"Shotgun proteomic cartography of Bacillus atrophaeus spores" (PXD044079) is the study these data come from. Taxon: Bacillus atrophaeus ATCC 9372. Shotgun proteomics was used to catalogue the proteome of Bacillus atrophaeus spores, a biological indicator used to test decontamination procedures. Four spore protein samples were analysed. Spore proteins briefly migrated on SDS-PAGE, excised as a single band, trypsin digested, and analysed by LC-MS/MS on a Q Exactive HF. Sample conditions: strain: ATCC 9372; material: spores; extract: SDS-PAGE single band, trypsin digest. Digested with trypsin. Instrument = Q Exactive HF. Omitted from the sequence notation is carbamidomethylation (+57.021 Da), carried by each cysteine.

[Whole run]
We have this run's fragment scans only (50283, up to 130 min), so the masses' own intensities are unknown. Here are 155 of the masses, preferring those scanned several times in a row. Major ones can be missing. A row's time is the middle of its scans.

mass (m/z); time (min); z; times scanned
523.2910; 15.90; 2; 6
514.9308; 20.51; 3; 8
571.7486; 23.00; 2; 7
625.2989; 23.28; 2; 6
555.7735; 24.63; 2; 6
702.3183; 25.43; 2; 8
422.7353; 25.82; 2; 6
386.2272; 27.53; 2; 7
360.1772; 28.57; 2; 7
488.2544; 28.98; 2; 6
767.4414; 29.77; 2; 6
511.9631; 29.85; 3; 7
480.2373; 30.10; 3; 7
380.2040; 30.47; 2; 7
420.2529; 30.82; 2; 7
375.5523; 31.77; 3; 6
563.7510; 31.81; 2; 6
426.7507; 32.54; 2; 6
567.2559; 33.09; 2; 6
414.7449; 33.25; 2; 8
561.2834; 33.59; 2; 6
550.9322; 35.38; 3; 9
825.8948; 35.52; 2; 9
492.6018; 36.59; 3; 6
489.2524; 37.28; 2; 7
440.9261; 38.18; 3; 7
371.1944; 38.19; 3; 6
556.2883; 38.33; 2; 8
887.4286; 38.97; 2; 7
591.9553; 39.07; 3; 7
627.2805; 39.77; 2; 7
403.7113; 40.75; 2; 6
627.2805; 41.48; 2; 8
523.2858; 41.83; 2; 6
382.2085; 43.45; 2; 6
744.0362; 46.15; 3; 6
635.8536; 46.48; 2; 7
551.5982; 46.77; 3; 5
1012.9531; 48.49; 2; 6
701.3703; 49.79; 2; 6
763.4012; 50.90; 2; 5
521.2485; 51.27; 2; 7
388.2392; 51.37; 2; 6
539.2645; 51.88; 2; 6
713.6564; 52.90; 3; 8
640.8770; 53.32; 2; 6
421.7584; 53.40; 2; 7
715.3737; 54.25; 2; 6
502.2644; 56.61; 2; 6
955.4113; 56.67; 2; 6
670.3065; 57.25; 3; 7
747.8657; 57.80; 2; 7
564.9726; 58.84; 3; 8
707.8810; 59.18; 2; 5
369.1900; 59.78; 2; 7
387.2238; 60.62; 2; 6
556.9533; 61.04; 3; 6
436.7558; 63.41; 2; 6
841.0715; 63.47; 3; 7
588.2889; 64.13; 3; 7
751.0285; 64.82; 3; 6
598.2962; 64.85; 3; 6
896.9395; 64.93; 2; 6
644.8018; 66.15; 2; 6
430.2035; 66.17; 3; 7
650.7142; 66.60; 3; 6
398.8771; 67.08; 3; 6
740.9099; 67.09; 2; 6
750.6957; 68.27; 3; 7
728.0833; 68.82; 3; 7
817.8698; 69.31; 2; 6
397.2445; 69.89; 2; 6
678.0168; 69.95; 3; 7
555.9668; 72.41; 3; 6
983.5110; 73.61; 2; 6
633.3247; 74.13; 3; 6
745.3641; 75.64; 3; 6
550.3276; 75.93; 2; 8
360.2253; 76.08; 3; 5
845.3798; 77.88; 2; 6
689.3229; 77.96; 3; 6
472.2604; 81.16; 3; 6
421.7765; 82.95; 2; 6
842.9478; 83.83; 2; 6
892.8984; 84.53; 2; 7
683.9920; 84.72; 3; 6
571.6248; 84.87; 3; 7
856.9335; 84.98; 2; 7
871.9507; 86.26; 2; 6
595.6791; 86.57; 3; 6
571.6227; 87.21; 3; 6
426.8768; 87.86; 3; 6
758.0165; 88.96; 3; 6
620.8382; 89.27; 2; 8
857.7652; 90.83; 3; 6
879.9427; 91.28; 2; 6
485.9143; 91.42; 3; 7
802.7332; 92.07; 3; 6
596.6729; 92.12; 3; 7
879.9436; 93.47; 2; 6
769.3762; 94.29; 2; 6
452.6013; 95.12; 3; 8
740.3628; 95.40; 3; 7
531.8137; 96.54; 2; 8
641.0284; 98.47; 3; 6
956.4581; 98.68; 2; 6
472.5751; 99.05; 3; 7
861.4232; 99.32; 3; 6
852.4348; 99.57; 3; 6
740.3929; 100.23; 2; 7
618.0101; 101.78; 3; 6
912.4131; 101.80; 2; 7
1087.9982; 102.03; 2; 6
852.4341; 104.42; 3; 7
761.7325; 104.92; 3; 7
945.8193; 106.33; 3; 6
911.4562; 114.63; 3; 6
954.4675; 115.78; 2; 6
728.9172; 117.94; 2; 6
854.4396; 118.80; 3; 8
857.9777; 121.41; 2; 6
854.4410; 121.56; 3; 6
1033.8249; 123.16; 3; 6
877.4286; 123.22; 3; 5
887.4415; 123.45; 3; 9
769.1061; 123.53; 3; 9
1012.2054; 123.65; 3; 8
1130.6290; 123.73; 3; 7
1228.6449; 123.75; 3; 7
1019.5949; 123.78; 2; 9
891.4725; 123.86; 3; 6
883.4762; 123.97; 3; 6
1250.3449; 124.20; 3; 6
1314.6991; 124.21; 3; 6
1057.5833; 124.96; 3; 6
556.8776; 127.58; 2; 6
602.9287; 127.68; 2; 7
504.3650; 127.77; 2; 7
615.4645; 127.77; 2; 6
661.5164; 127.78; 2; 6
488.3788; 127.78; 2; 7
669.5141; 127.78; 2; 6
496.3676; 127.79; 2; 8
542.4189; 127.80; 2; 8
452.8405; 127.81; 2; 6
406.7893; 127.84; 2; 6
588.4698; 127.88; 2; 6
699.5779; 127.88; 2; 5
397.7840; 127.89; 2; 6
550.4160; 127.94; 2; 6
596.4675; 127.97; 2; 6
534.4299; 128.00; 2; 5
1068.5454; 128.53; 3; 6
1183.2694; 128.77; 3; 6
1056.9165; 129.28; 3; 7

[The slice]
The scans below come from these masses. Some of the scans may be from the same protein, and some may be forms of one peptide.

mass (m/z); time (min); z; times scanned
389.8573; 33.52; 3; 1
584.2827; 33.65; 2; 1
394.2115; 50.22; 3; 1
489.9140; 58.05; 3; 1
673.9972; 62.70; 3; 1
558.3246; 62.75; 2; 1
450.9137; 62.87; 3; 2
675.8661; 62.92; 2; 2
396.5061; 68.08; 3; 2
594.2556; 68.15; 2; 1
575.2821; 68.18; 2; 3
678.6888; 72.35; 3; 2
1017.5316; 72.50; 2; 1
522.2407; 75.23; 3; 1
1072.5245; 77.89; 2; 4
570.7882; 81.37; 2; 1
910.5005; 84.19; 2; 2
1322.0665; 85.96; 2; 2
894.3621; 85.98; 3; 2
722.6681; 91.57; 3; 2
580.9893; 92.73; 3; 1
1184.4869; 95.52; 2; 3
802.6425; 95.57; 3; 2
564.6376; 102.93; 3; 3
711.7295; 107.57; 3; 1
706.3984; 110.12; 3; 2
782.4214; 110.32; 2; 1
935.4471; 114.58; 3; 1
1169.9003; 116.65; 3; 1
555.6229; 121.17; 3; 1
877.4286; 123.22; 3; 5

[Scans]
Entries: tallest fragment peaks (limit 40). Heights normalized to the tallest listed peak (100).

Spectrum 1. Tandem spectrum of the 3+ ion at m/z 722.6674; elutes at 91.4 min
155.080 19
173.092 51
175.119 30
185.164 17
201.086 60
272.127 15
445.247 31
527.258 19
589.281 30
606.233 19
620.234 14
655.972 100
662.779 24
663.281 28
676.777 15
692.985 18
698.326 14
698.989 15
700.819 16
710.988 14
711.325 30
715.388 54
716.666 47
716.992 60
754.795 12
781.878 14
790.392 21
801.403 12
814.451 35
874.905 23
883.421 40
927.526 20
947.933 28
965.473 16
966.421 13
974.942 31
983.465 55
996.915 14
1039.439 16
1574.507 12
Best candidate: AEAEGEGQQGMLLVGNVGVNR + a calcium ion in place of two protons (+37.947 Da) (site open)
Chance of being right: 0.40
Protein: Cell wall hydrolase (BATR1942_19960, A0ABM5M444), if the peptide is right
Explained peaks:
655.97 y19+++
201.09 b2
716.99 precursor-NH3+++
983.47 y19++
715.39 y7
173.09 a2
716.67 precursor-H2O+++
883.42 y17++
814.45 y8
974.94 y19-NH3++
445.25 y4
175.12 y1
947.93 y18++
874.91 y17-NH3++
927.53 y9
272.13 b3
698.99 y20+++

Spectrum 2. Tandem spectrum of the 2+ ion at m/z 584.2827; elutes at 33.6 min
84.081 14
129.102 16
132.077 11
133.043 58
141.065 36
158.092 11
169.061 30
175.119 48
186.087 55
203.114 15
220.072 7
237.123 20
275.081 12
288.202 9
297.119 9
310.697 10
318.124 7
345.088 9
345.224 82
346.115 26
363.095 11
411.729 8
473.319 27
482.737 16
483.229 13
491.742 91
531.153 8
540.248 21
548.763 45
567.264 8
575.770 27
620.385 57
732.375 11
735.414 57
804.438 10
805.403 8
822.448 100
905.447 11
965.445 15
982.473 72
Best candidate: ANCSDFKGLR
Chance of being right: 0.99
Protein: Cell wall hydrolase (BATR1942_19960, A0ABM5M444)
Explained peaks:
822.45 y7
491.74 y8++
345.22 y3
982.47 y8
133.04 immonium C(cam)
620.39 y5
735.41 y6
186.09 b2
175.12 y1
548.76 y9++
169.06 b2-NH3
473.32 y4
575.77 precursor-NH3++
346.12 b3
540.25 y9-NH3++
482.74 y8-H2O++
965.45 y8-NH3
84.08 immonium K-NH3
483.23 y8-NH3++
275.08 internal-NC
158.09 a2
363.10 internal-CSD
804.44 y7-H2O
310.70 y5++
288.20 y2
345.09 internal-CSD-H2O
411.73 y7++
531.15 b5-NH3
318.12 a3

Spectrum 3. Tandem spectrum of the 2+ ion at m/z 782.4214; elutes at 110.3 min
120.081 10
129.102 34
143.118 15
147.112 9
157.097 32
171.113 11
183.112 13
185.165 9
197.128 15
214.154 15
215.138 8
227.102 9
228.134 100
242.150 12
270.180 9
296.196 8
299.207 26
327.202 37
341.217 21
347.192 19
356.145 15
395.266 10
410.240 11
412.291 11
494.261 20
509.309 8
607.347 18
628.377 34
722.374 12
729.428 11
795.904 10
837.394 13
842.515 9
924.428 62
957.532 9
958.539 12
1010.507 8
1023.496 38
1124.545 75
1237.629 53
Best candidate: GVAVLTVSDDLFAEK
Chance of being right: 0.90
Protein: Pyruvate oxidase (BATR1942_20900, A0ABN3ZHM6)
Explained peaks:
228.13 b3
1124.55 y10
924.43 y8
1237.63 y11
1023.50 y9
327.20 b4
129.10 a2
157.10 b2
299.21 a4
494.26 y4
347.19 y3
607.35 y5
143.12 internal-VA-CO
197.13 internal-LT-H2O
837.39 y7
722.37 y6
171.11 internal-VA
120.08 immonium F
147.11 y1
270.18 internal-VAV
215.14 internal-LT

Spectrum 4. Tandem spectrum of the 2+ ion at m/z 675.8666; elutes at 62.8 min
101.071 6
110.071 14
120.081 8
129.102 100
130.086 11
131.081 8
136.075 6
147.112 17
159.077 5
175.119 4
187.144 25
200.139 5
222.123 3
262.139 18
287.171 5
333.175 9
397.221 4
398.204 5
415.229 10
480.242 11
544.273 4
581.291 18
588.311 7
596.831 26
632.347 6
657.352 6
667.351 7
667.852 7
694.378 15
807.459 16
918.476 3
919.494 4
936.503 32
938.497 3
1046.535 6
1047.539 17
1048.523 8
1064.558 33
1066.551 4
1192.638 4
Best candidate: SAKQELLTFADK
Chance of being right: 0.99
Protein: Pyruvate oxidase (BATR1942_20900, A0ABN3ZHM6)
Explained peaks:
129.10 y1-H2O
1064.56 y9
936.50 y8
596.83 y10++
581.29 y5
262.14 y2
1047.54 y9-NH3
147.11 y1
807.46 y7
694.38 y6
480.24 y4
130.09 y1-NH3
415.23 b4
333.18 y3
120.08 immonium F
131.08 a2
667.85 precursor-NH3++ iso1
667.35 precursor-NH3++
588.31 y10-NH3++
657.35 b6
1046.54 y9-H2O
101.07 immonium Q
632.35 y11++
200.14 internal-AK
287.17 b3
398.20 b4-NH3
159.08 b2
397.22 b4-H2O
1192.64 y10
544.27 b5

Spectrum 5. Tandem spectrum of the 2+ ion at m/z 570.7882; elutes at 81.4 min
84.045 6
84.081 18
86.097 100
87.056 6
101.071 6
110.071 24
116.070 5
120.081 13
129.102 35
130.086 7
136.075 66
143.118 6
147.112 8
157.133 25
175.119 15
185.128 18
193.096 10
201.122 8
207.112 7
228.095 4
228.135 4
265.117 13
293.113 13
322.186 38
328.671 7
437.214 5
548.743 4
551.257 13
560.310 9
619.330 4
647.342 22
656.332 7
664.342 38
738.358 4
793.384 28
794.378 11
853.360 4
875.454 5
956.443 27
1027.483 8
Best candidate: LAYEINDFR
Chance of being right: 0.99
Protein: Small ribosomal subunit protein bS6 (rpsF, A0ABM5M320)
Explained peaks:
86.10 immonium L/I
136.08 immonium Y
322.19 y2
664.34 y5
793.38 y6
956.44 y7
157.13 a2
185.13 b2
175.12 y1
120.08 immonium F
551.26 y4
265.12 internal-YE-CO
293.11 internal-YE
1027.48 y8
84.05 immonium E-H2O
87.06 immonium N
437.21 y3
228.14 internal-IN

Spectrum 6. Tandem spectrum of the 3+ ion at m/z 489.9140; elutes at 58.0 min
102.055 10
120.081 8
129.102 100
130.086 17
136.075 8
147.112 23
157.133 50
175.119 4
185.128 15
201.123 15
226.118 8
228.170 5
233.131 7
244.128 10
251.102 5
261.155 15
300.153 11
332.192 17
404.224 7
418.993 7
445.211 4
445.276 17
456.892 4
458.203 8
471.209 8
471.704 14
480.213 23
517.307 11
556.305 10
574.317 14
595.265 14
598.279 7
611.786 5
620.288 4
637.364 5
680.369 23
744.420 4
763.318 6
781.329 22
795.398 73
Best candidate: no confident match
Several fragments fit a peptide of similar m/z: AIDYLQTR (2+), giving y1 175.12, b2 185.13, b3 300.15, y3 404.22, y4 517.31, y5 680.37, y6 795.40

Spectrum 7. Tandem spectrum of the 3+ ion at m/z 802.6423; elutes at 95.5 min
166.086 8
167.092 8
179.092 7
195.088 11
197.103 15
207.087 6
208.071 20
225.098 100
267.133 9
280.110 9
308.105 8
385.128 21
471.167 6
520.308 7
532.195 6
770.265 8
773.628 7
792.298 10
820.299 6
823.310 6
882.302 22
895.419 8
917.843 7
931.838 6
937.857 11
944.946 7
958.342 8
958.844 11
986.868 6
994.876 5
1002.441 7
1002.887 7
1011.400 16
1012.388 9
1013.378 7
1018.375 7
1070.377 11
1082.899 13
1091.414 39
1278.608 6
Best candidate: SHCFYQPTAETCENVYNTF + a calcium ion in place of two protons (+37.947 Da) (site open)
Chance of being right: 0.90
Protein: Cell wall hydrolase (BATR1942_19960, A0ABM5M444)
Explained peaks:
225.10 b2
882.30 b14++
385.13 b3
197.10 a2
267.13 y2
280.11 internal-CF-CO
166.09 y1
308.11 internal-CF
1013.38 b16++
773.63 y18+++
931.84 b15++
207.09 b2-H2O
471.17 internal-CFY
532.20 b4
823.31 b6

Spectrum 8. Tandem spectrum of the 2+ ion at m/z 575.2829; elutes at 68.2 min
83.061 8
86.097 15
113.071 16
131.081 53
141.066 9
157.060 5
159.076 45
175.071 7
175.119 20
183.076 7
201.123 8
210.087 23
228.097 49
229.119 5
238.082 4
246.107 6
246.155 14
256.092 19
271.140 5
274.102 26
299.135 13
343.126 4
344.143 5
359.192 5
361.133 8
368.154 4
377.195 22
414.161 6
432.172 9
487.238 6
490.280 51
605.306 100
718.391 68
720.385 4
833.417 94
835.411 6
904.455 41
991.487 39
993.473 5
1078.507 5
Best candidate: ASSADIDLMAR
Chance of being right: 0.99
Protein: Cell wall hydrolase (BATR1942_19960, A0ABM5M444)
Explained peaks:
605.31 y5
833.42 y7
718.39 y6
131.08 a2
490.28 y4
228.10 b3-H2O
159.08 b2
904.46 y8
991.49 y9
274.10 internal-SAD
377.20 y3
175.12 y1
256.09 internal-SAD-H2O
86.10 immonium L/I
246.16 y2
299.14 b4-H2O
141.07 b2-H2O
432.17 b5
361.13 internal-SSAD
201.12 internal-DI-CO
175.07 internal-SS
414.16 b5-H2O
246.11 b3
487.24 y9-H2O++
229.12 internal-DI
157.06 internal-SS-H2O
344.14 internal-DID

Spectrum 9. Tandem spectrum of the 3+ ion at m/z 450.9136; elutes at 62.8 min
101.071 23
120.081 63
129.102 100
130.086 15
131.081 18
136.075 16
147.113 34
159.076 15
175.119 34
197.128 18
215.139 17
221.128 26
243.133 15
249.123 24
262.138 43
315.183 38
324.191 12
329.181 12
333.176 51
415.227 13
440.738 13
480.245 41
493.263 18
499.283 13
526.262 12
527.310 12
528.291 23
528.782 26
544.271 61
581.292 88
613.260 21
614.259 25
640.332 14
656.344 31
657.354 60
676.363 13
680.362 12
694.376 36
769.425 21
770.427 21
Same neutral mass as scan 4, in a different charge state and at about the same time. Recurring here: that scan's b5, b6, y1, y2, y3, y4, y5 and y6.
Best candidate: SAKQELLTFADK
Chance of being right: 0.99
Protein: Pyruvate oxidase (BATR1942_20900, A0ABN3ZHM6)
Explained peaks:
129.10 y1-H2O
581.29 y5
120.08 immonium F
544.27 b5
657.35 b6
333.18 y3
262.14 y2
480.25 y4
694.38 y6
147.11 y1
221.13 internal-TF-CO
249.12 internal-TF
101.07 immonium Q
197.13 internal-LT-H2O
131.08 a2
215.14 internal-LT
130.09 y1-NH3
243.13 internal-EL
159.08 b2
640.33 b6-NH3
499.28 internal-KQEL
415.23 b4
676.36 y6-H2O
526.26 b5-H2O
329.18 b6++

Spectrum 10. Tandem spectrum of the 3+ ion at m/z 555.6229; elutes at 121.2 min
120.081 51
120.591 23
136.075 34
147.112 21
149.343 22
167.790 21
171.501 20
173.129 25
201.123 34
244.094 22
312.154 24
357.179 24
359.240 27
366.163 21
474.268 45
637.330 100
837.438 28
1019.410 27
Best candidate: DQLETVAASLYDALR
Chance of being right: 0.90
Protein: Threonylcarbamoyl-AMP synthase (BATR1942_16435, A0ABM5M256)
Explained peaks:
637.33 y5
474.27 y4
136.08 immonium Y
201.12 internal-TV
837.44 y7
359.24 y3
173.13 internal-TV-CO
357.18 b3
244.09 b2

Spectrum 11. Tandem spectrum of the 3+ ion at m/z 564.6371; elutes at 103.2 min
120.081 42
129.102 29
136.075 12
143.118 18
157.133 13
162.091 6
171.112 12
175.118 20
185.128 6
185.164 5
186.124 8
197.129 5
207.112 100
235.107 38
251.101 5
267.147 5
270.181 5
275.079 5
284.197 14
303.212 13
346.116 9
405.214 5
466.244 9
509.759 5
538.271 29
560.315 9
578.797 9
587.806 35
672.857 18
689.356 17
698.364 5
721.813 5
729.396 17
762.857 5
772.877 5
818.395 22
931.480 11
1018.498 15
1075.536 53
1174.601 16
Best candidate: SFLGIVGSLEEQEKR
Chance of being right: 0.99
Protein: Germination protease (gpr, A0ABM5LZ34)
Explained peaks:
207.11 a2
1075.54 y9
120.08 immonium F
235.11 b2
587.81 y10++
538.27 y9++
818.40 y6
175.12 y1
143.12 internal-LG-CO
672.86 y12++
729.40 y13++
689.36 y5
1174.60 y10
284.20 internal-LGI
303.21 y2
171.11 internal-LG
931.48 y7
466.24 y7++
578.80 y10-H2O++
560.32 y4
509.76 y8++
405.21 b4
270.18 internal-GIV

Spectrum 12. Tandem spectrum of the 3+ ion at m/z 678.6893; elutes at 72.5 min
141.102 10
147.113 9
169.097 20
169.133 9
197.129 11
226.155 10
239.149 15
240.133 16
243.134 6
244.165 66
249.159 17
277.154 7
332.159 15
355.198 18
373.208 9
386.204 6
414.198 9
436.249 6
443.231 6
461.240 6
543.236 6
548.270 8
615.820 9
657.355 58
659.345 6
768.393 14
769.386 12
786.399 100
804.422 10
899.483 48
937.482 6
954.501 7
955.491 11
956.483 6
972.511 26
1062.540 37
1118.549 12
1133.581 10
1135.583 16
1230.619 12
Best candidate: QKPVYTSPAYIEGNIEPK
Chance of being right: 0.99
Protein: Pyruvate oxidase (BATR1942_20900, A0ABN3ZHM6)
Explained peaks:
786.40 y7
244.17 y2
657.36 y6
899.48 y8
1062.54 y9
972.51 b9
169.10 b3-NH3++
355.20 y3-H2O
249.16 internal-YI-CO
1135.58 b10
240.13 b2-NH3
239.15 b2-H2O
332.16 internal-PAY
768.39 y7-H2O
1230.62 y11
1118.55 b10-NH3
955.49 b9-NH3
197.13 internal-PV
1133.58 y10
226.16 y2-H2O
804.42 b7
373.21 y3
169.13 internal-PV-CO
147.11 y1
615.82 y11++
414.20 internal-IEGN
548.27 internal-PVYTS
277.15 internal-YI
954.50 b9-H2O
436.25 b4-NH3
243.13 internal-IE
659.35 y12++
461.24 internal-PVYT

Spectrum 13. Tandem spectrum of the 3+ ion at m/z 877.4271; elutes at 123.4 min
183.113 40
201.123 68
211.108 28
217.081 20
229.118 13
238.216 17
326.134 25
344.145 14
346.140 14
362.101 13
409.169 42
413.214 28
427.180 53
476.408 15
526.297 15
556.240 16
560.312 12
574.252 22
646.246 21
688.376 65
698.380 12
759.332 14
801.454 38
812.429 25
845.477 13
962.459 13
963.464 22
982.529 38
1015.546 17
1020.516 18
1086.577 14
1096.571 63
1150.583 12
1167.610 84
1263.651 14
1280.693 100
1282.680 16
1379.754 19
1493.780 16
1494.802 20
Best candidate: EVDTFIDDMANVLANGLNTALHEK
Chance of being right: 0.99
Protein: Germination protease (gpr, A0ABM5LZ34)
Explained peaks:
1280.69 y12
1167.61 y11
201.12 a2
1096.57 y10
427.18 b4-H2O
982.53 y9
413.21 y3
211.11 b2-H2O
812.43 y7
326.13 b3-H2O
574.25 b5-H2O
963.46 y18++
217.08 internal-DT
1379.75 y13
526.30 y4
344.15 b3
362.10 internal-DDM
229.12 b2
1150.58 y11-NH3
698.38 y6

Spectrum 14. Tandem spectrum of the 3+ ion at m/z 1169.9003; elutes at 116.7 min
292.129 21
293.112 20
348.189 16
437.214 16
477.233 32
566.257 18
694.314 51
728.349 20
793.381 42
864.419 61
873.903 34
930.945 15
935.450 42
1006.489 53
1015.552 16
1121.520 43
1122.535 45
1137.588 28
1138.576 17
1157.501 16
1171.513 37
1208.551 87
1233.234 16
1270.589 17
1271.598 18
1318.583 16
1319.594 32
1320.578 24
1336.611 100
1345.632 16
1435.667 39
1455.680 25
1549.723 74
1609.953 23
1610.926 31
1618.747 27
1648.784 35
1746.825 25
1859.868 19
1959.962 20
Best candidate: LAYEINDFREGFYQIVNVQSDAAAVQEFDR
Chance of being right: 0.99
Protein: Small ribosomal subunit protein bS6 (rpsF, A0ABM5M320)
Explained peaks:
1336.61 y12
1208.55 y11
1549.72 y14
864.42 y7
1006.49 y9
694.31 y5
1121.52 y10
935.45 y8
793.38 y6
1435.67 y13
1648.78 y15
873.90 b14++
1319.59 y12-NH3
477.23 b4
1618.75 b13
1746.83 b14
1455.68 b12
292.13 internal-YQ
293.11 internal-YE
728.35 b12++
1859.87 b15
1271.60 y22++
566.26 y4
437.21 y3
348.19 b3
1318.58 y12-H2O

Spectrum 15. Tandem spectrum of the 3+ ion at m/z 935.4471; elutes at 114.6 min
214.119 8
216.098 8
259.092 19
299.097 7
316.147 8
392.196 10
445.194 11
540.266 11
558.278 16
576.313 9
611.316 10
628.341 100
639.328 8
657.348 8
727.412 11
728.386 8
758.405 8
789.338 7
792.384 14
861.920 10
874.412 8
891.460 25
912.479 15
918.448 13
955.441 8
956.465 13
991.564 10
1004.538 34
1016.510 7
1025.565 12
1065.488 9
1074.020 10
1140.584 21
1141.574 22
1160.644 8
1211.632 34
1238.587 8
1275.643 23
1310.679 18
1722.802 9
Best candidate: VNDSGSVFYIFENEEDIKDLDSIR
Chance of being right: 0.60
Protein: Glycosyl hydrolase lipoprotein phage SPbeta (BATR1942_07830, A0ABM5LX41), if the peptide is right
Explained peaks:
918.45 y15++
1065.49 b10-NH3
1722.80 y14
1238.59 y21++
214.12 b2
789.34 b8-NH3
Looks chimeric with: SVEELVADLNAVPENIR (2+), giving b3 316.15, y5 628.34, y8 912.48, y9 1025.57, y11 1211.63

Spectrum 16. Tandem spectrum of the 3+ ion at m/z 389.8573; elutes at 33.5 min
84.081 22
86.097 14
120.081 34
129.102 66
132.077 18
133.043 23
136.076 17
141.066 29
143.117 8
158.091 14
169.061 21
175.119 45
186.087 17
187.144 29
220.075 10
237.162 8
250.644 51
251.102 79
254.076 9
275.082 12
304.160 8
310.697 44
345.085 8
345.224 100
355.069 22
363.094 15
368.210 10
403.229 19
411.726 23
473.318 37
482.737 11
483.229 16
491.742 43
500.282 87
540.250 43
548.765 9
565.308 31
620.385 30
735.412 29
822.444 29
The same neutral mass as scan 2, in a different charge state and at about the same time. Recurring here: scan 2's y4, y5, y5++, y6, y7, y7++, y8++ and y9++.
Best candidate: ANCSDFKGLR
Chance of being right: 0.99
Protein: Cell wall hydrolase (BATR1942_19960, A0ABM5M444)
Explained peaks:
345.22 y3
175.12 y1
310.70 y5++
540.25 y9-NH3++
491.74 y8++
473.32 y4
120.08 immonium F
620.39 y5
822.44 y7
735.41 y6
411.73 y7++
133.04 immonium C(cam)
84.08 immonium K-NH3
169.06 b2-NH3
186.09 b2
483.23 y8-NH3++
363.09 internal-CSD
86.10 immonium L/I
158.09 a2
275.08 internal-NC
482.74 y8-H2O++
368.21 y6++
548.77 y9++
237.16 y4++
345.09 internal-CSD-H2O

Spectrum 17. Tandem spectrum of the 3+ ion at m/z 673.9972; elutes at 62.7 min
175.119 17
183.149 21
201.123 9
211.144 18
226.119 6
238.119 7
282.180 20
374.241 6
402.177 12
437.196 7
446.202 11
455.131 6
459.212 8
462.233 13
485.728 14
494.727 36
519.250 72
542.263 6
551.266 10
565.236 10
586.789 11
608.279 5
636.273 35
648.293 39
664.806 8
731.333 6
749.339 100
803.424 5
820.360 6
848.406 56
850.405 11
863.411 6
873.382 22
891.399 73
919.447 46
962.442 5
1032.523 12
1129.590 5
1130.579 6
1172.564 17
Best candidate: YTHYAPSAPLAVTEGSAER
Chance of being right: 0.99
Protein: Threonylcarbamoyl-AMP synthase (BATR1942_16435, A0ABM5M256)
Explained peaks:
749.34 y7
891.40 b8
519.25 y5
848.41 y8
919.45 y9
648.29 y6
494.73 b9++
636.27 b5
873.38 b8-H2O
183.15 internal-PL-CO
282.18 internal-APL
211.14 internal-PL
1172.56 b11
175.12 y1
485.73 b9-H2O++
462.23 y4
402.18 b3
1032.52 y10
586.79 b11++
446.20 b8++
565.24 b4
551.27 b10++
201.12 internal-VT
437.20 b8-H2O++
820.36 b7
542.26 b10-H2O++
731.33 y7-H2O
608.28 a5
1129.59 y11

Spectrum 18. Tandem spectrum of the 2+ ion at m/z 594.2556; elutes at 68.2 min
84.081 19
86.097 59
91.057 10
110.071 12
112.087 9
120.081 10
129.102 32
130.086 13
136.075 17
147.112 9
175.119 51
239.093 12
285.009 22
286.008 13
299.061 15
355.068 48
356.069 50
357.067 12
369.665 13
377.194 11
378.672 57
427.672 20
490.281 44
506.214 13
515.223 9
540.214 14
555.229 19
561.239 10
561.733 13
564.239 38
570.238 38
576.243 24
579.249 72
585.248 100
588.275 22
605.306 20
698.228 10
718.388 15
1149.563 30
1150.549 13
Relative to scan 8, this peptide measures about 37.95 Da heavier. Recurring here: scan 8's y1, y3, y4, y5 and y6.
Best candidate: ASSADIDLMAR plus a calcium ion in place of two protons (+37.947 Da), site not determined
Chance of being right: 0.90
Protein: Cell wall hydrolase (BATR1942_19960, A0ABM5M444)
Explained peaks:
585.25 precursor-H2O++
86.10 immonium L/I
175.12 y1
490.28 y4
588.28 y5-NH3
427.67 y7-NH3++
605.31 y5
718.39 y6
506.21 y9-H2O++
377.19 y3
698.23 b7
515.22 y9++
112.09 immonium R-NH3

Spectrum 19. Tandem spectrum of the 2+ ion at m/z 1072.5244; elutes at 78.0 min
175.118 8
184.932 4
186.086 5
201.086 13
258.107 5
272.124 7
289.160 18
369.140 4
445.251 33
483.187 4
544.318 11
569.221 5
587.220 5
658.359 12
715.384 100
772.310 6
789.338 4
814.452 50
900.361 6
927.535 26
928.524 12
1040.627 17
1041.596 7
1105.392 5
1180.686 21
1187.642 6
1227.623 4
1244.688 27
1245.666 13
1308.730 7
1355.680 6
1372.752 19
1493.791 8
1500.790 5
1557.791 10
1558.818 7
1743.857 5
Best candidate: AEAEGEGQQGM(ox)LLVGNVGVNR
Chance of being right: 0.99
Protein: Cell wall hydrolase (BATR1942_19960, A0ABM5M444)
Explained peaks:
715.38 y7
814.45 y8
445.25 y4
1244.69 y12
927.54 y9
1372.75 y13
289.16 y2
1040.63 y10
201.09 b2
658.36 y6
544.32 y5
1557.79 y15
175.12 y1
1308.73 y13-CH4SO
272.12 b3
772.31 b8
900.36 b9
1187.64 y11
569.22 b6-H2O
587.22 b6
258.11 internal-AEG
1500.79 y14
1743.86 y17
186.09 internal-GQ

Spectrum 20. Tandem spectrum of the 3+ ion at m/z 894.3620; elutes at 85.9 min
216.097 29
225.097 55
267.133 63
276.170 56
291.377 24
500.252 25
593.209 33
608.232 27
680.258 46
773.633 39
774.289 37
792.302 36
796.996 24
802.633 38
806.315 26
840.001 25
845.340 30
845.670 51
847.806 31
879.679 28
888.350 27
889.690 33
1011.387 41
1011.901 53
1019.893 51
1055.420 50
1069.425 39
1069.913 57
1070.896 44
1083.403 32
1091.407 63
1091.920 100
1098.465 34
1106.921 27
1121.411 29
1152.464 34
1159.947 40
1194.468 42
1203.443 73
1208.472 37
Best candidate: FKSHCFYQPTAETCENVYNTF and a calcium ion in place of two protons (+37.947 Da), position not fixed by the fragments
Chance of being right: 0.40
Protein: Cell wall hydrolase (BATR1942_19960, A0ABM5M444), if the peptide is right
Explained peaks:
1203.44 y19++
267.13 y2
276.17 b2
845.67 y20+++ iso1
1019.89 b16++
1194.47 y19-H2O++
1011.39 b16-NH3++
1159.95 y18++
773.63 y18+++
1069.43 b17++
1098.47 b8
845.34 y20+++
888.35 precursor-H2O+++
608.23 internal-HCFY
500.25 b4

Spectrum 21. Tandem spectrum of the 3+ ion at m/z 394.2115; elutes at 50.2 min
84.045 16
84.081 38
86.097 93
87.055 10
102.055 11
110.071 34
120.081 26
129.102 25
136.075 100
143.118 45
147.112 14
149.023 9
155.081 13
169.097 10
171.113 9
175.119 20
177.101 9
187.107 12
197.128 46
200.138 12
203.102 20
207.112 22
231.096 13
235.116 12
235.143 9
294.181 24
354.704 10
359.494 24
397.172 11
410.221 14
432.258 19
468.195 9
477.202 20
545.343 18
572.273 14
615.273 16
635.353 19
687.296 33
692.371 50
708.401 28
Best candidate: ELTEYIERK
Chance of being right: 0.99
Protein: Pyruvate oxidase (BATR1942_20900, A0ABN3ZHM6)
Explained peaks:
136.08 immonium Y
86.10 immonium L/I
84.08 immonium K-NH3
708.40 y5
129.10 y1-H2O
432.26 y3
545.34 y4
84.05 immonium E-H2O
147.11 y1
410.22 y6-H2O++
102.06 a1
354.70 y5++

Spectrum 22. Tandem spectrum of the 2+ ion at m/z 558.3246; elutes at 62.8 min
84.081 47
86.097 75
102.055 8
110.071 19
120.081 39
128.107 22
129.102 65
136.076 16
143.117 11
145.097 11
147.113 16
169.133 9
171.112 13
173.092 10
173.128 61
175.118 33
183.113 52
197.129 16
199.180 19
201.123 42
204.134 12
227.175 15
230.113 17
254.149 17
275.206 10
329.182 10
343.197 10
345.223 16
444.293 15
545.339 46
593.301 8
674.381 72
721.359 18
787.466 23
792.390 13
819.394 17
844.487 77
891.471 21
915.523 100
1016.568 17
Best candidate: VTAGLETVAVR
Chance of being right: 0.99
Protein: Threonylcarbamoyl-AMP synthase (BATR1942_16435, A0ABM5M256)
Explained peaks:
915.52 y9
844.49 y8
86.10 immonium L/I
674.38 y6
173.13 a2
183.11 b2-H2O
545.34 y5
201.12 b2
175.12 y1
787.47 y7
1016.57 y10
254.15 b3-H2O
230.11 internal-TAG
345.22 y3
444.29 y4
171.11 internal-GL
145.10 internal-TA-CO
143.12 internal-GL-CO
329.18 b4
343.20 internal-TAGL
173.09 internal-TA
102.06 immonium E

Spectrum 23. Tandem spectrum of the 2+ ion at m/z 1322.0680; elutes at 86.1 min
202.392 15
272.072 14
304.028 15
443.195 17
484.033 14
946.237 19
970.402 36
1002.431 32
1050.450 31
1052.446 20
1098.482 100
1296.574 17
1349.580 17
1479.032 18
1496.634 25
Best candidate: FKSHCFYQPTAETCENVYNTF
Chance of being right: 0.60
Protein: Cell wall hydrolase (BATR1942_19960, A0ABM5M444), if the peptide is right
Explained peaks:
1098.48 b8
1050.45 b17++
1496.63 b12
1296.57 b10

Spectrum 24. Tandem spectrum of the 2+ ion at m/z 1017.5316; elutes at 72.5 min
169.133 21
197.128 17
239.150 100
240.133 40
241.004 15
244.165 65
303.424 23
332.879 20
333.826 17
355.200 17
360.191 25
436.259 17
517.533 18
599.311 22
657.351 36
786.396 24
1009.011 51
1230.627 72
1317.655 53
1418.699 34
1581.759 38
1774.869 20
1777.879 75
Same neutral mass as scan 12, in a different charge state and at about the same time. The peaks in common include that scan's y2, y6, y7 and y11.
Best candidate: QKPVYTSPAYIEGNIEPK
Chance of being right: 0.90
Protein: Pyruvate oxidase (BATR1942_20900, A0ABN3ZHM6)
Explained peaks:
239.15 b2-H2O
1777.88 y16
1230.63 y11
244.17 y2
1317.66 y12
1009.01 precursor-NH3++
240.13 b2-NH3
1581.76 y14
657.35 y6
1418.70 y13
360.19 internal-PVY
786.40 y7
599.31 b5-NH3
169.13 internal-PV-CO
197.13 internal-PV
355.20 y3-H2O
436.26 b4-NH3

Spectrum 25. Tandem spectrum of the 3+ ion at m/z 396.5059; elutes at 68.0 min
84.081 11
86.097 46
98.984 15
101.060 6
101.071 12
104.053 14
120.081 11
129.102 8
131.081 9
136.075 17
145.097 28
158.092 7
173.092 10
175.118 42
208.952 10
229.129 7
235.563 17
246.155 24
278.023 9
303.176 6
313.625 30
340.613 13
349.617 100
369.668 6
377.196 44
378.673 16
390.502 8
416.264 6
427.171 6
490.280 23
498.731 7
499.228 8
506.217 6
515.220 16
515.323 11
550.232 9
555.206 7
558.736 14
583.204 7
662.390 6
Same neutral mass as scan 18, in a different charge state and at about the same time. A modification may sit on another residue here, which would move the fragments between the two sites. The peaks in common include that scan's y1, y3, y4 and y9++.
Best candidate: ASSADIDLMAR and a calcium ion in place of two protons (+37.947 Da), position not fixed by the fragments
Chance of being right: 0.90
Protein: Cell wall hydrolase (BATR1942_19960, A0ABM5M444)
Explained peaks:
86.10 immonium L/I
377.20 y3
175.12 y1
246.16 y2
490.28 y4
515.22 y9++
378.67 y6++
104.05 immonium M
558.74 y10++
131.08 a2
390.50 precursor-H2O+++
229.13 y2-NH3
158.09 y1-NH3
369.67 y6-H2O++
506.22 y9-H2O++

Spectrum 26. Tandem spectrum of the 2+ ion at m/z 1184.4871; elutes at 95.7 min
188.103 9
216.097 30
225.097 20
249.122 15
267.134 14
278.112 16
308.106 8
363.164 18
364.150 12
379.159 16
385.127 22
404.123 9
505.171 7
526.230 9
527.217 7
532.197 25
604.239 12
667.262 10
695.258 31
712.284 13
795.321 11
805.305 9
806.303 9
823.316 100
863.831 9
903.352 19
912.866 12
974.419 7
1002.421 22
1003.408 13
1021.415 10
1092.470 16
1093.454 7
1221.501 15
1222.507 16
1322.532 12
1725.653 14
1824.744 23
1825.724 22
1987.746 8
Compared with scan 7, this peptide measures about 37.95 Da lighter. Recurring here: scan 7's b2, b3, b4, b6 and y2. Shifted by that mass, divided by the ion's charge: that scan's b15++ to 912.87.
Best candidate: SHCFYQPTAETCENVYNTF
Chance of being right: 0.99
Protein: Cell wall hydrolase (BATR1942_19960, A0ABM5M444)
Explained peaks:
823.32 b6
695.26 b5
216.10 internal-NT
532.20 b4
1824.74 b15
385.13 b3
225.10 b2
903.35 b7-NH3
363.16 y3-H2O
1092.47 b9
278.11 internal-YN
379.16 internal-YNT
1222.51 b10 iso1
1221.50 b10
249.12 y2-H2O
267.13 y2
1725.65 b14
1003.41 b8-H2O
912.87 b15++
364.15 y3-NH3
1322.53 b11
795.32 a6
667.26 a5
1021.42 b8
188.10 internal-NT-CO
806.30 b13++
526.23 y4-H2O
805.31 b6-H2O
404.12 internal-CEN
308.11 internal-CF
505.17 internal-TCEN
527.22 y4-NH3

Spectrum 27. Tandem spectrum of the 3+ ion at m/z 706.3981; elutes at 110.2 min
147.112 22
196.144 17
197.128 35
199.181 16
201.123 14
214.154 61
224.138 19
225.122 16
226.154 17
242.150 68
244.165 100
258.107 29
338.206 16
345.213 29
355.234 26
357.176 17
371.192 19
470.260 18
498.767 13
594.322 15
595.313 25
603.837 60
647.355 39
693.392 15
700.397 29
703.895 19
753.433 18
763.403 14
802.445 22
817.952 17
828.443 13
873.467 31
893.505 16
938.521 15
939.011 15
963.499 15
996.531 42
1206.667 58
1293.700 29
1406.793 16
Best candidate: QLIQEVLSPLGHNLMVTPK
Chance of being right: 0.99
Protein: Germination protease (gpr, A0ABM5LZ34)
Explained peaks:
244.17 y2
242.15 b2
214.15 a2
603.84 y11++
1206.67 y11
996.53 y9
647.36 y12++
873.47 y16-NH3++
1293.70 y12
345.21 y3
700.40 precursor-H2O+++
258.11 internal-QE
355.23 b3
595.31 b5-NH3
802.45 y7
147.11 y1
703.90 y13++
371.19 internal-IQE
224.14 b2-H2O
753.43 y14++
470.26 y8++
226.15 y2-H2O
357.18 internal-QEV
817.95 y15++
338.21 b3-NH3
225.12 b2-NH3
893.51 b8-H2O
1406.79 y13
693.39 b6-H2O
938.52 y17++
594.32 b5-H2O
201.12 internal-LS
828.44 b15-H2O++
498.77 y9++

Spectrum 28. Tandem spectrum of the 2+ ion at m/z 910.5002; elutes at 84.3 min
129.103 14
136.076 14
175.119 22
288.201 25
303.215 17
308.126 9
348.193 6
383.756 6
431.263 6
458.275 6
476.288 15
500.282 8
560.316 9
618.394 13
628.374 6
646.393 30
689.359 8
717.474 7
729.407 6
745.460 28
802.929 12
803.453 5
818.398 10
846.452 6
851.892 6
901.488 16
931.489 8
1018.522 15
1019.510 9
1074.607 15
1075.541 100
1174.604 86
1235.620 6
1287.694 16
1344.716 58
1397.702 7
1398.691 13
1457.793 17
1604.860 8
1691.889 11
Relative to scan 11, this peptide measures about 128.10 Da heavier. The peaks in common include scan 11's y2, y4, y5, y6, y7, y9, y10 and y13++.
Best candidate: KSFLGIVGSLEEQEKR
Chance of being right: 0.99
Protein: Germination protease (gpr, A0ABM5LZ34)
Explained peaks:
1075.54 y9
1174.60 y10
1344.72 y12
646.39 b6
745.46 b7
175.12 y1
303.22 y2
1457.79 y13
901.49 precursor-H2O++
1287.69 y11
1018.52 y8
476.29 b4
618.39 a6
802.93 y14++
1691.89 y15
818.40 y6
560.32 y4
689.36 y5
931.49 y7
1604.86 y14
348.19 internal-SFL
729.41 y13++
628.37 b6-H2O
846.45 y15++
431.26 internal-FLGI
458.28 b4-H2O

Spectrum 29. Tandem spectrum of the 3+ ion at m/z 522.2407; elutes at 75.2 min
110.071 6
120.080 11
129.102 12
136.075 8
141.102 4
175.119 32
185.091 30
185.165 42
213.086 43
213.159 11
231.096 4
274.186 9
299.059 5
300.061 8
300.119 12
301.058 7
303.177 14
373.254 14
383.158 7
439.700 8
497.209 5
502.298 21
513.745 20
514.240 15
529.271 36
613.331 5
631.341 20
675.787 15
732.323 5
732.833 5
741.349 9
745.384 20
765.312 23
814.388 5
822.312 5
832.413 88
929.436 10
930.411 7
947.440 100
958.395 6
Best candidate: VLTEEDLPDPEQR plus an aluminium ion in place of three protons (+23.958 Da), site not determined
Chance of being right: 0.90
Protein: Germination protease (gpr, A0ABM5LZ34)
Explained peaks:
185.17 a2
529.27 y4
175.12 y1
765.31 y6
303.18 y2
213.16 b2
439.70 y7++
383.16 y6++
497.21 y8++

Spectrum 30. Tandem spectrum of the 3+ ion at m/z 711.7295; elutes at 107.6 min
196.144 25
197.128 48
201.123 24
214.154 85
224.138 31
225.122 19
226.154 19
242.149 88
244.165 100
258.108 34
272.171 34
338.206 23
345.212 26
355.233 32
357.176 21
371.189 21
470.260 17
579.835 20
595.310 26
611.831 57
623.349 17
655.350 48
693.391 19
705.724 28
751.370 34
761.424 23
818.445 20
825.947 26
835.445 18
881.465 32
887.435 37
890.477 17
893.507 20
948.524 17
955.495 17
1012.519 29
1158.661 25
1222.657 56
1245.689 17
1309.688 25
Relative to scan 27, this peptide measures about 15.99 Da heavier. Shared peaks include that scan's b2, b3, y2 and y3. Shifted by that mass, divided by the ion's charge: that scan's y7 to 818.45, y9 to 1012.52, y11 to 1222.66, y11++ to 611.83, y12 to 1309.69.
Best candidate: QLIQEVLSPLGHNLM(ox)VTPK
Chance of being right: 0.99
Protein: Germination protease (gpr, A0ABM5LZ34)
Explained peaks:
244.17 y2
242.15 b2
214.15 a2
611.83 y11++
1222.66 y11
655.35 y12++
258.11 internal-QE
881.47 y16-NH3++
355.23 b3
224.14 b2-H2O
1012.52 y9
705.72 precursor-H2O+++
345.21 y3
595.31 b5-NH3
825.95 y15++
1309.69 y12
1158.66 y11-CH4SO
201.12 internal-LS
338.21 b3-NH3
761.42 y14++
371.19 internal-IQE
357.18 internal-QEV
893.51 b8-H2O
579.84 y11-CH4SO++
818.45 y7
693.39 b6-H2O
226.15 y2-H2O
225.12 b2-NH3
948.52 y9-CH4SO
623.35 y12-CH4SO++
955.50 y8
470.26 internal-IQEV
1245.69 y12-CH4SO

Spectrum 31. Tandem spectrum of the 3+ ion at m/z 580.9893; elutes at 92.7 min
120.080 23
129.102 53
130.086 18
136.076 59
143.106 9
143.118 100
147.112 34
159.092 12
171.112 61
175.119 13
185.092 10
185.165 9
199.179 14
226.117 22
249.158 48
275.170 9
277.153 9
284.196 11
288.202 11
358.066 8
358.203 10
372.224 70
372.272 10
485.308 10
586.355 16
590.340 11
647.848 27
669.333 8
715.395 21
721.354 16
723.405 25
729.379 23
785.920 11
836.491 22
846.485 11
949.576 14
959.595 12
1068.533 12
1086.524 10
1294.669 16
Best candidate: AVLYDTELLHTLPQK
Chance of being right: 0.99
Protein: 3-dehydroquinate synthase (aroB, A0ABN3ZE44)
Explained peaks:
143.12 a2
372.22 y3
171.11 b2
136.08 immonium Y
129.10 y1-H2O
249.16 internal-LY-CO
147.11 y1
647.85 y11++
723.41 y6
729.38 y12++
226.12 internal-PQ
836.49 y7
130.09 y1-NH3
586.36 y5
949.58 y8
284.20 b3
590.34 y10++
785.92 y13++
485.31 y4
275.17 y2
277.15 internal-LY

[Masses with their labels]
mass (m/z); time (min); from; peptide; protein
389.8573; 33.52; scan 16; ANCSDFKGLR; Cell wall hydrolase (A0ABM5M444)
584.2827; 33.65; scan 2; ANCSDFKGLR; Cell wall hydrolase (A0ABM5M444)
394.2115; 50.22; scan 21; ELTEYIERK; Pyruvate oxidase (A0ABN3ZHM6)
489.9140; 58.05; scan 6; not assigned; -
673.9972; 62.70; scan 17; YTHYAPSAPLAVTEGSAER; Threonylcarbamoyl-AMP synthase (A0ABM5M256)
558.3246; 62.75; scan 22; VTAGLETVAVR; Threonylcarbamoyl-AMP synthase (A0ABM5M256)
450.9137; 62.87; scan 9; SAKQELLTFADK; Pyruvate oxidase (A0ABN3ZHM6)
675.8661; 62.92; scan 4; SAKQELLTFADK; Pyruvate oxidase (A0ABN3ZHM6)
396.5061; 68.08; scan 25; ASSADIDLMAR and a calcium ion in place of two protons (+37.947 Da), position not fixed by the fragments; Cell wall hydrolase (A0ABM5M444)
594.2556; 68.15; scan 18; ASSADIDLMAR and a calcium ion in place of two protons (+37.947 Da), position not fixed by the fragments; Cell wall hydrolase (A0ABM5M444)
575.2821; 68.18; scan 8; ASSADIDLMAR; Cell wall hydrolase (A0ABM5M444)
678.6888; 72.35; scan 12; QKPVYTSPAYIEGNIEPK; Pyruvate oxidase (A0ABN3ZHM6)
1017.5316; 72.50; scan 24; QKPVYTSPAYIEGNIEPK; Pyruvate oxidase (A0ABN3ZHM6)
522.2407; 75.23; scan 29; VLTEEDLPDPEQR with an aluminium ion in place of three protons (+23.958 Da); the site is not settled; gpr
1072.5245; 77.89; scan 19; AEAEGEGQQGM(ox)LLVGNVGVNR; Cell wall hydrolase (A0ABM5M444)
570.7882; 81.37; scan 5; LAYEINDFR; rpsF
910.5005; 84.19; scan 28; KSFLGIVGSLEEQEKR; gpr
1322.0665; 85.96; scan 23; FKSHCFYQPTAETCENVYNTF (uncertain); Cell wall hydrolase (A0ABM5M444), if the peptide is right
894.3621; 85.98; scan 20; FKSHCFYQPTAETCENVYNTF plus a calcium ion in place of two protons (+37.947 Da), site not determined (only a guess); Cell wall hydrolase (A0ABM5M444), if the peptide is right
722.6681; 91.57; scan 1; AEAEGEGQQGMLLVGNVGVNR and a calcium ion in place of two protons (+37.947 Da), position not fixed by the fragments (only a guess); Cell wall hydrolase (A0ABM5M444), if the peptide is right
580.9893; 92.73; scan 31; AVLYDTELLHTLPQK; aroB
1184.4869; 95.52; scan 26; SHCFYQPTAETCENVYNTF; Cell wall hydrolase (A0ABM5M444)
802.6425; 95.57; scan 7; SHCFYQPTAETCENVYNTF and a calcium ion in place of two protons (+37.947 Da), position not fixed by the fragments; Cell wall hydrolase (A0ABM5M444)
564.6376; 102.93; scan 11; SFLGIVGSLEEQEKR; gpr
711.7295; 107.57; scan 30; QLIQEVLSPLGHNLM(ox)VTPK; gpr
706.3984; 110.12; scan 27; QLIQEVLSPLGHNLMVTPK; gpr
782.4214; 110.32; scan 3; GVAVLTVSDDLFAEK; Pyruvate oxidase (A0ABN3ZHM6)
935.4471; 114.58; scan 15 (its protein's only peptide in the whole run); VNDSGSVFYIFENEEDIKDLDSIR (uncertain); Glycosyl hydrolase lipoprotein phage SPbeta (A0ABM5LX41), if the peptide is right (rests on one peptide)
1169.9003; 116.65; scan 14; LAYEINDFREGFYQIVNVQSDAAAVQEFDR; rpsF
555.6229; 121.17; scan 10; DQLETVAASLYDALR; Threonylcarbamoyl-AMP synthase (A0ABM5M256)
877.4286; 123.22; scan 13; EVDTFIDDMANVLANGLNTALHEK; gpr

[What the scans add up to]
- Scans 2, 7, 8, 16, 18, 19, 25 and 26: 4 peptides of Cell wall hydrolase (BATR1942_19960, A0ABM5M444). These scans cover residues 6-16, 20-40, 43-52 and 124-142 of its 142 residues. Scans 1, 20 and 23 may belong here too.
- Scans 3, 4, 9, 12, 21 and 24: 4 peptides of Pyruvate oxidase (BATR1942_20900, A0ABN3ZHM6). These scans cover residues 155-169, 172-189, 216-227 and 320-328 of its 573 residues.
- Scans 5 and 14: 2 peptides of Small ribosomal subunit protein bS6 (rpsF, A0ABM5M320). These scans cover residues 48-77 of its 95 residues.
- Scans 10, 17 and 22: 3 peptides of Threonylcarbamoyl-AMP synthase (BATR1942_16435, A0ABM5M256). These scans cover residues 117-127, 237-255 and 294-308 of its 346 residues.
- Scans 11, 13, 27, 28, 29 and 30: 5 peptides of Germination protease (gpr, A0ABM5LZ34). These scans cover residues 285-356 of its 367 residues.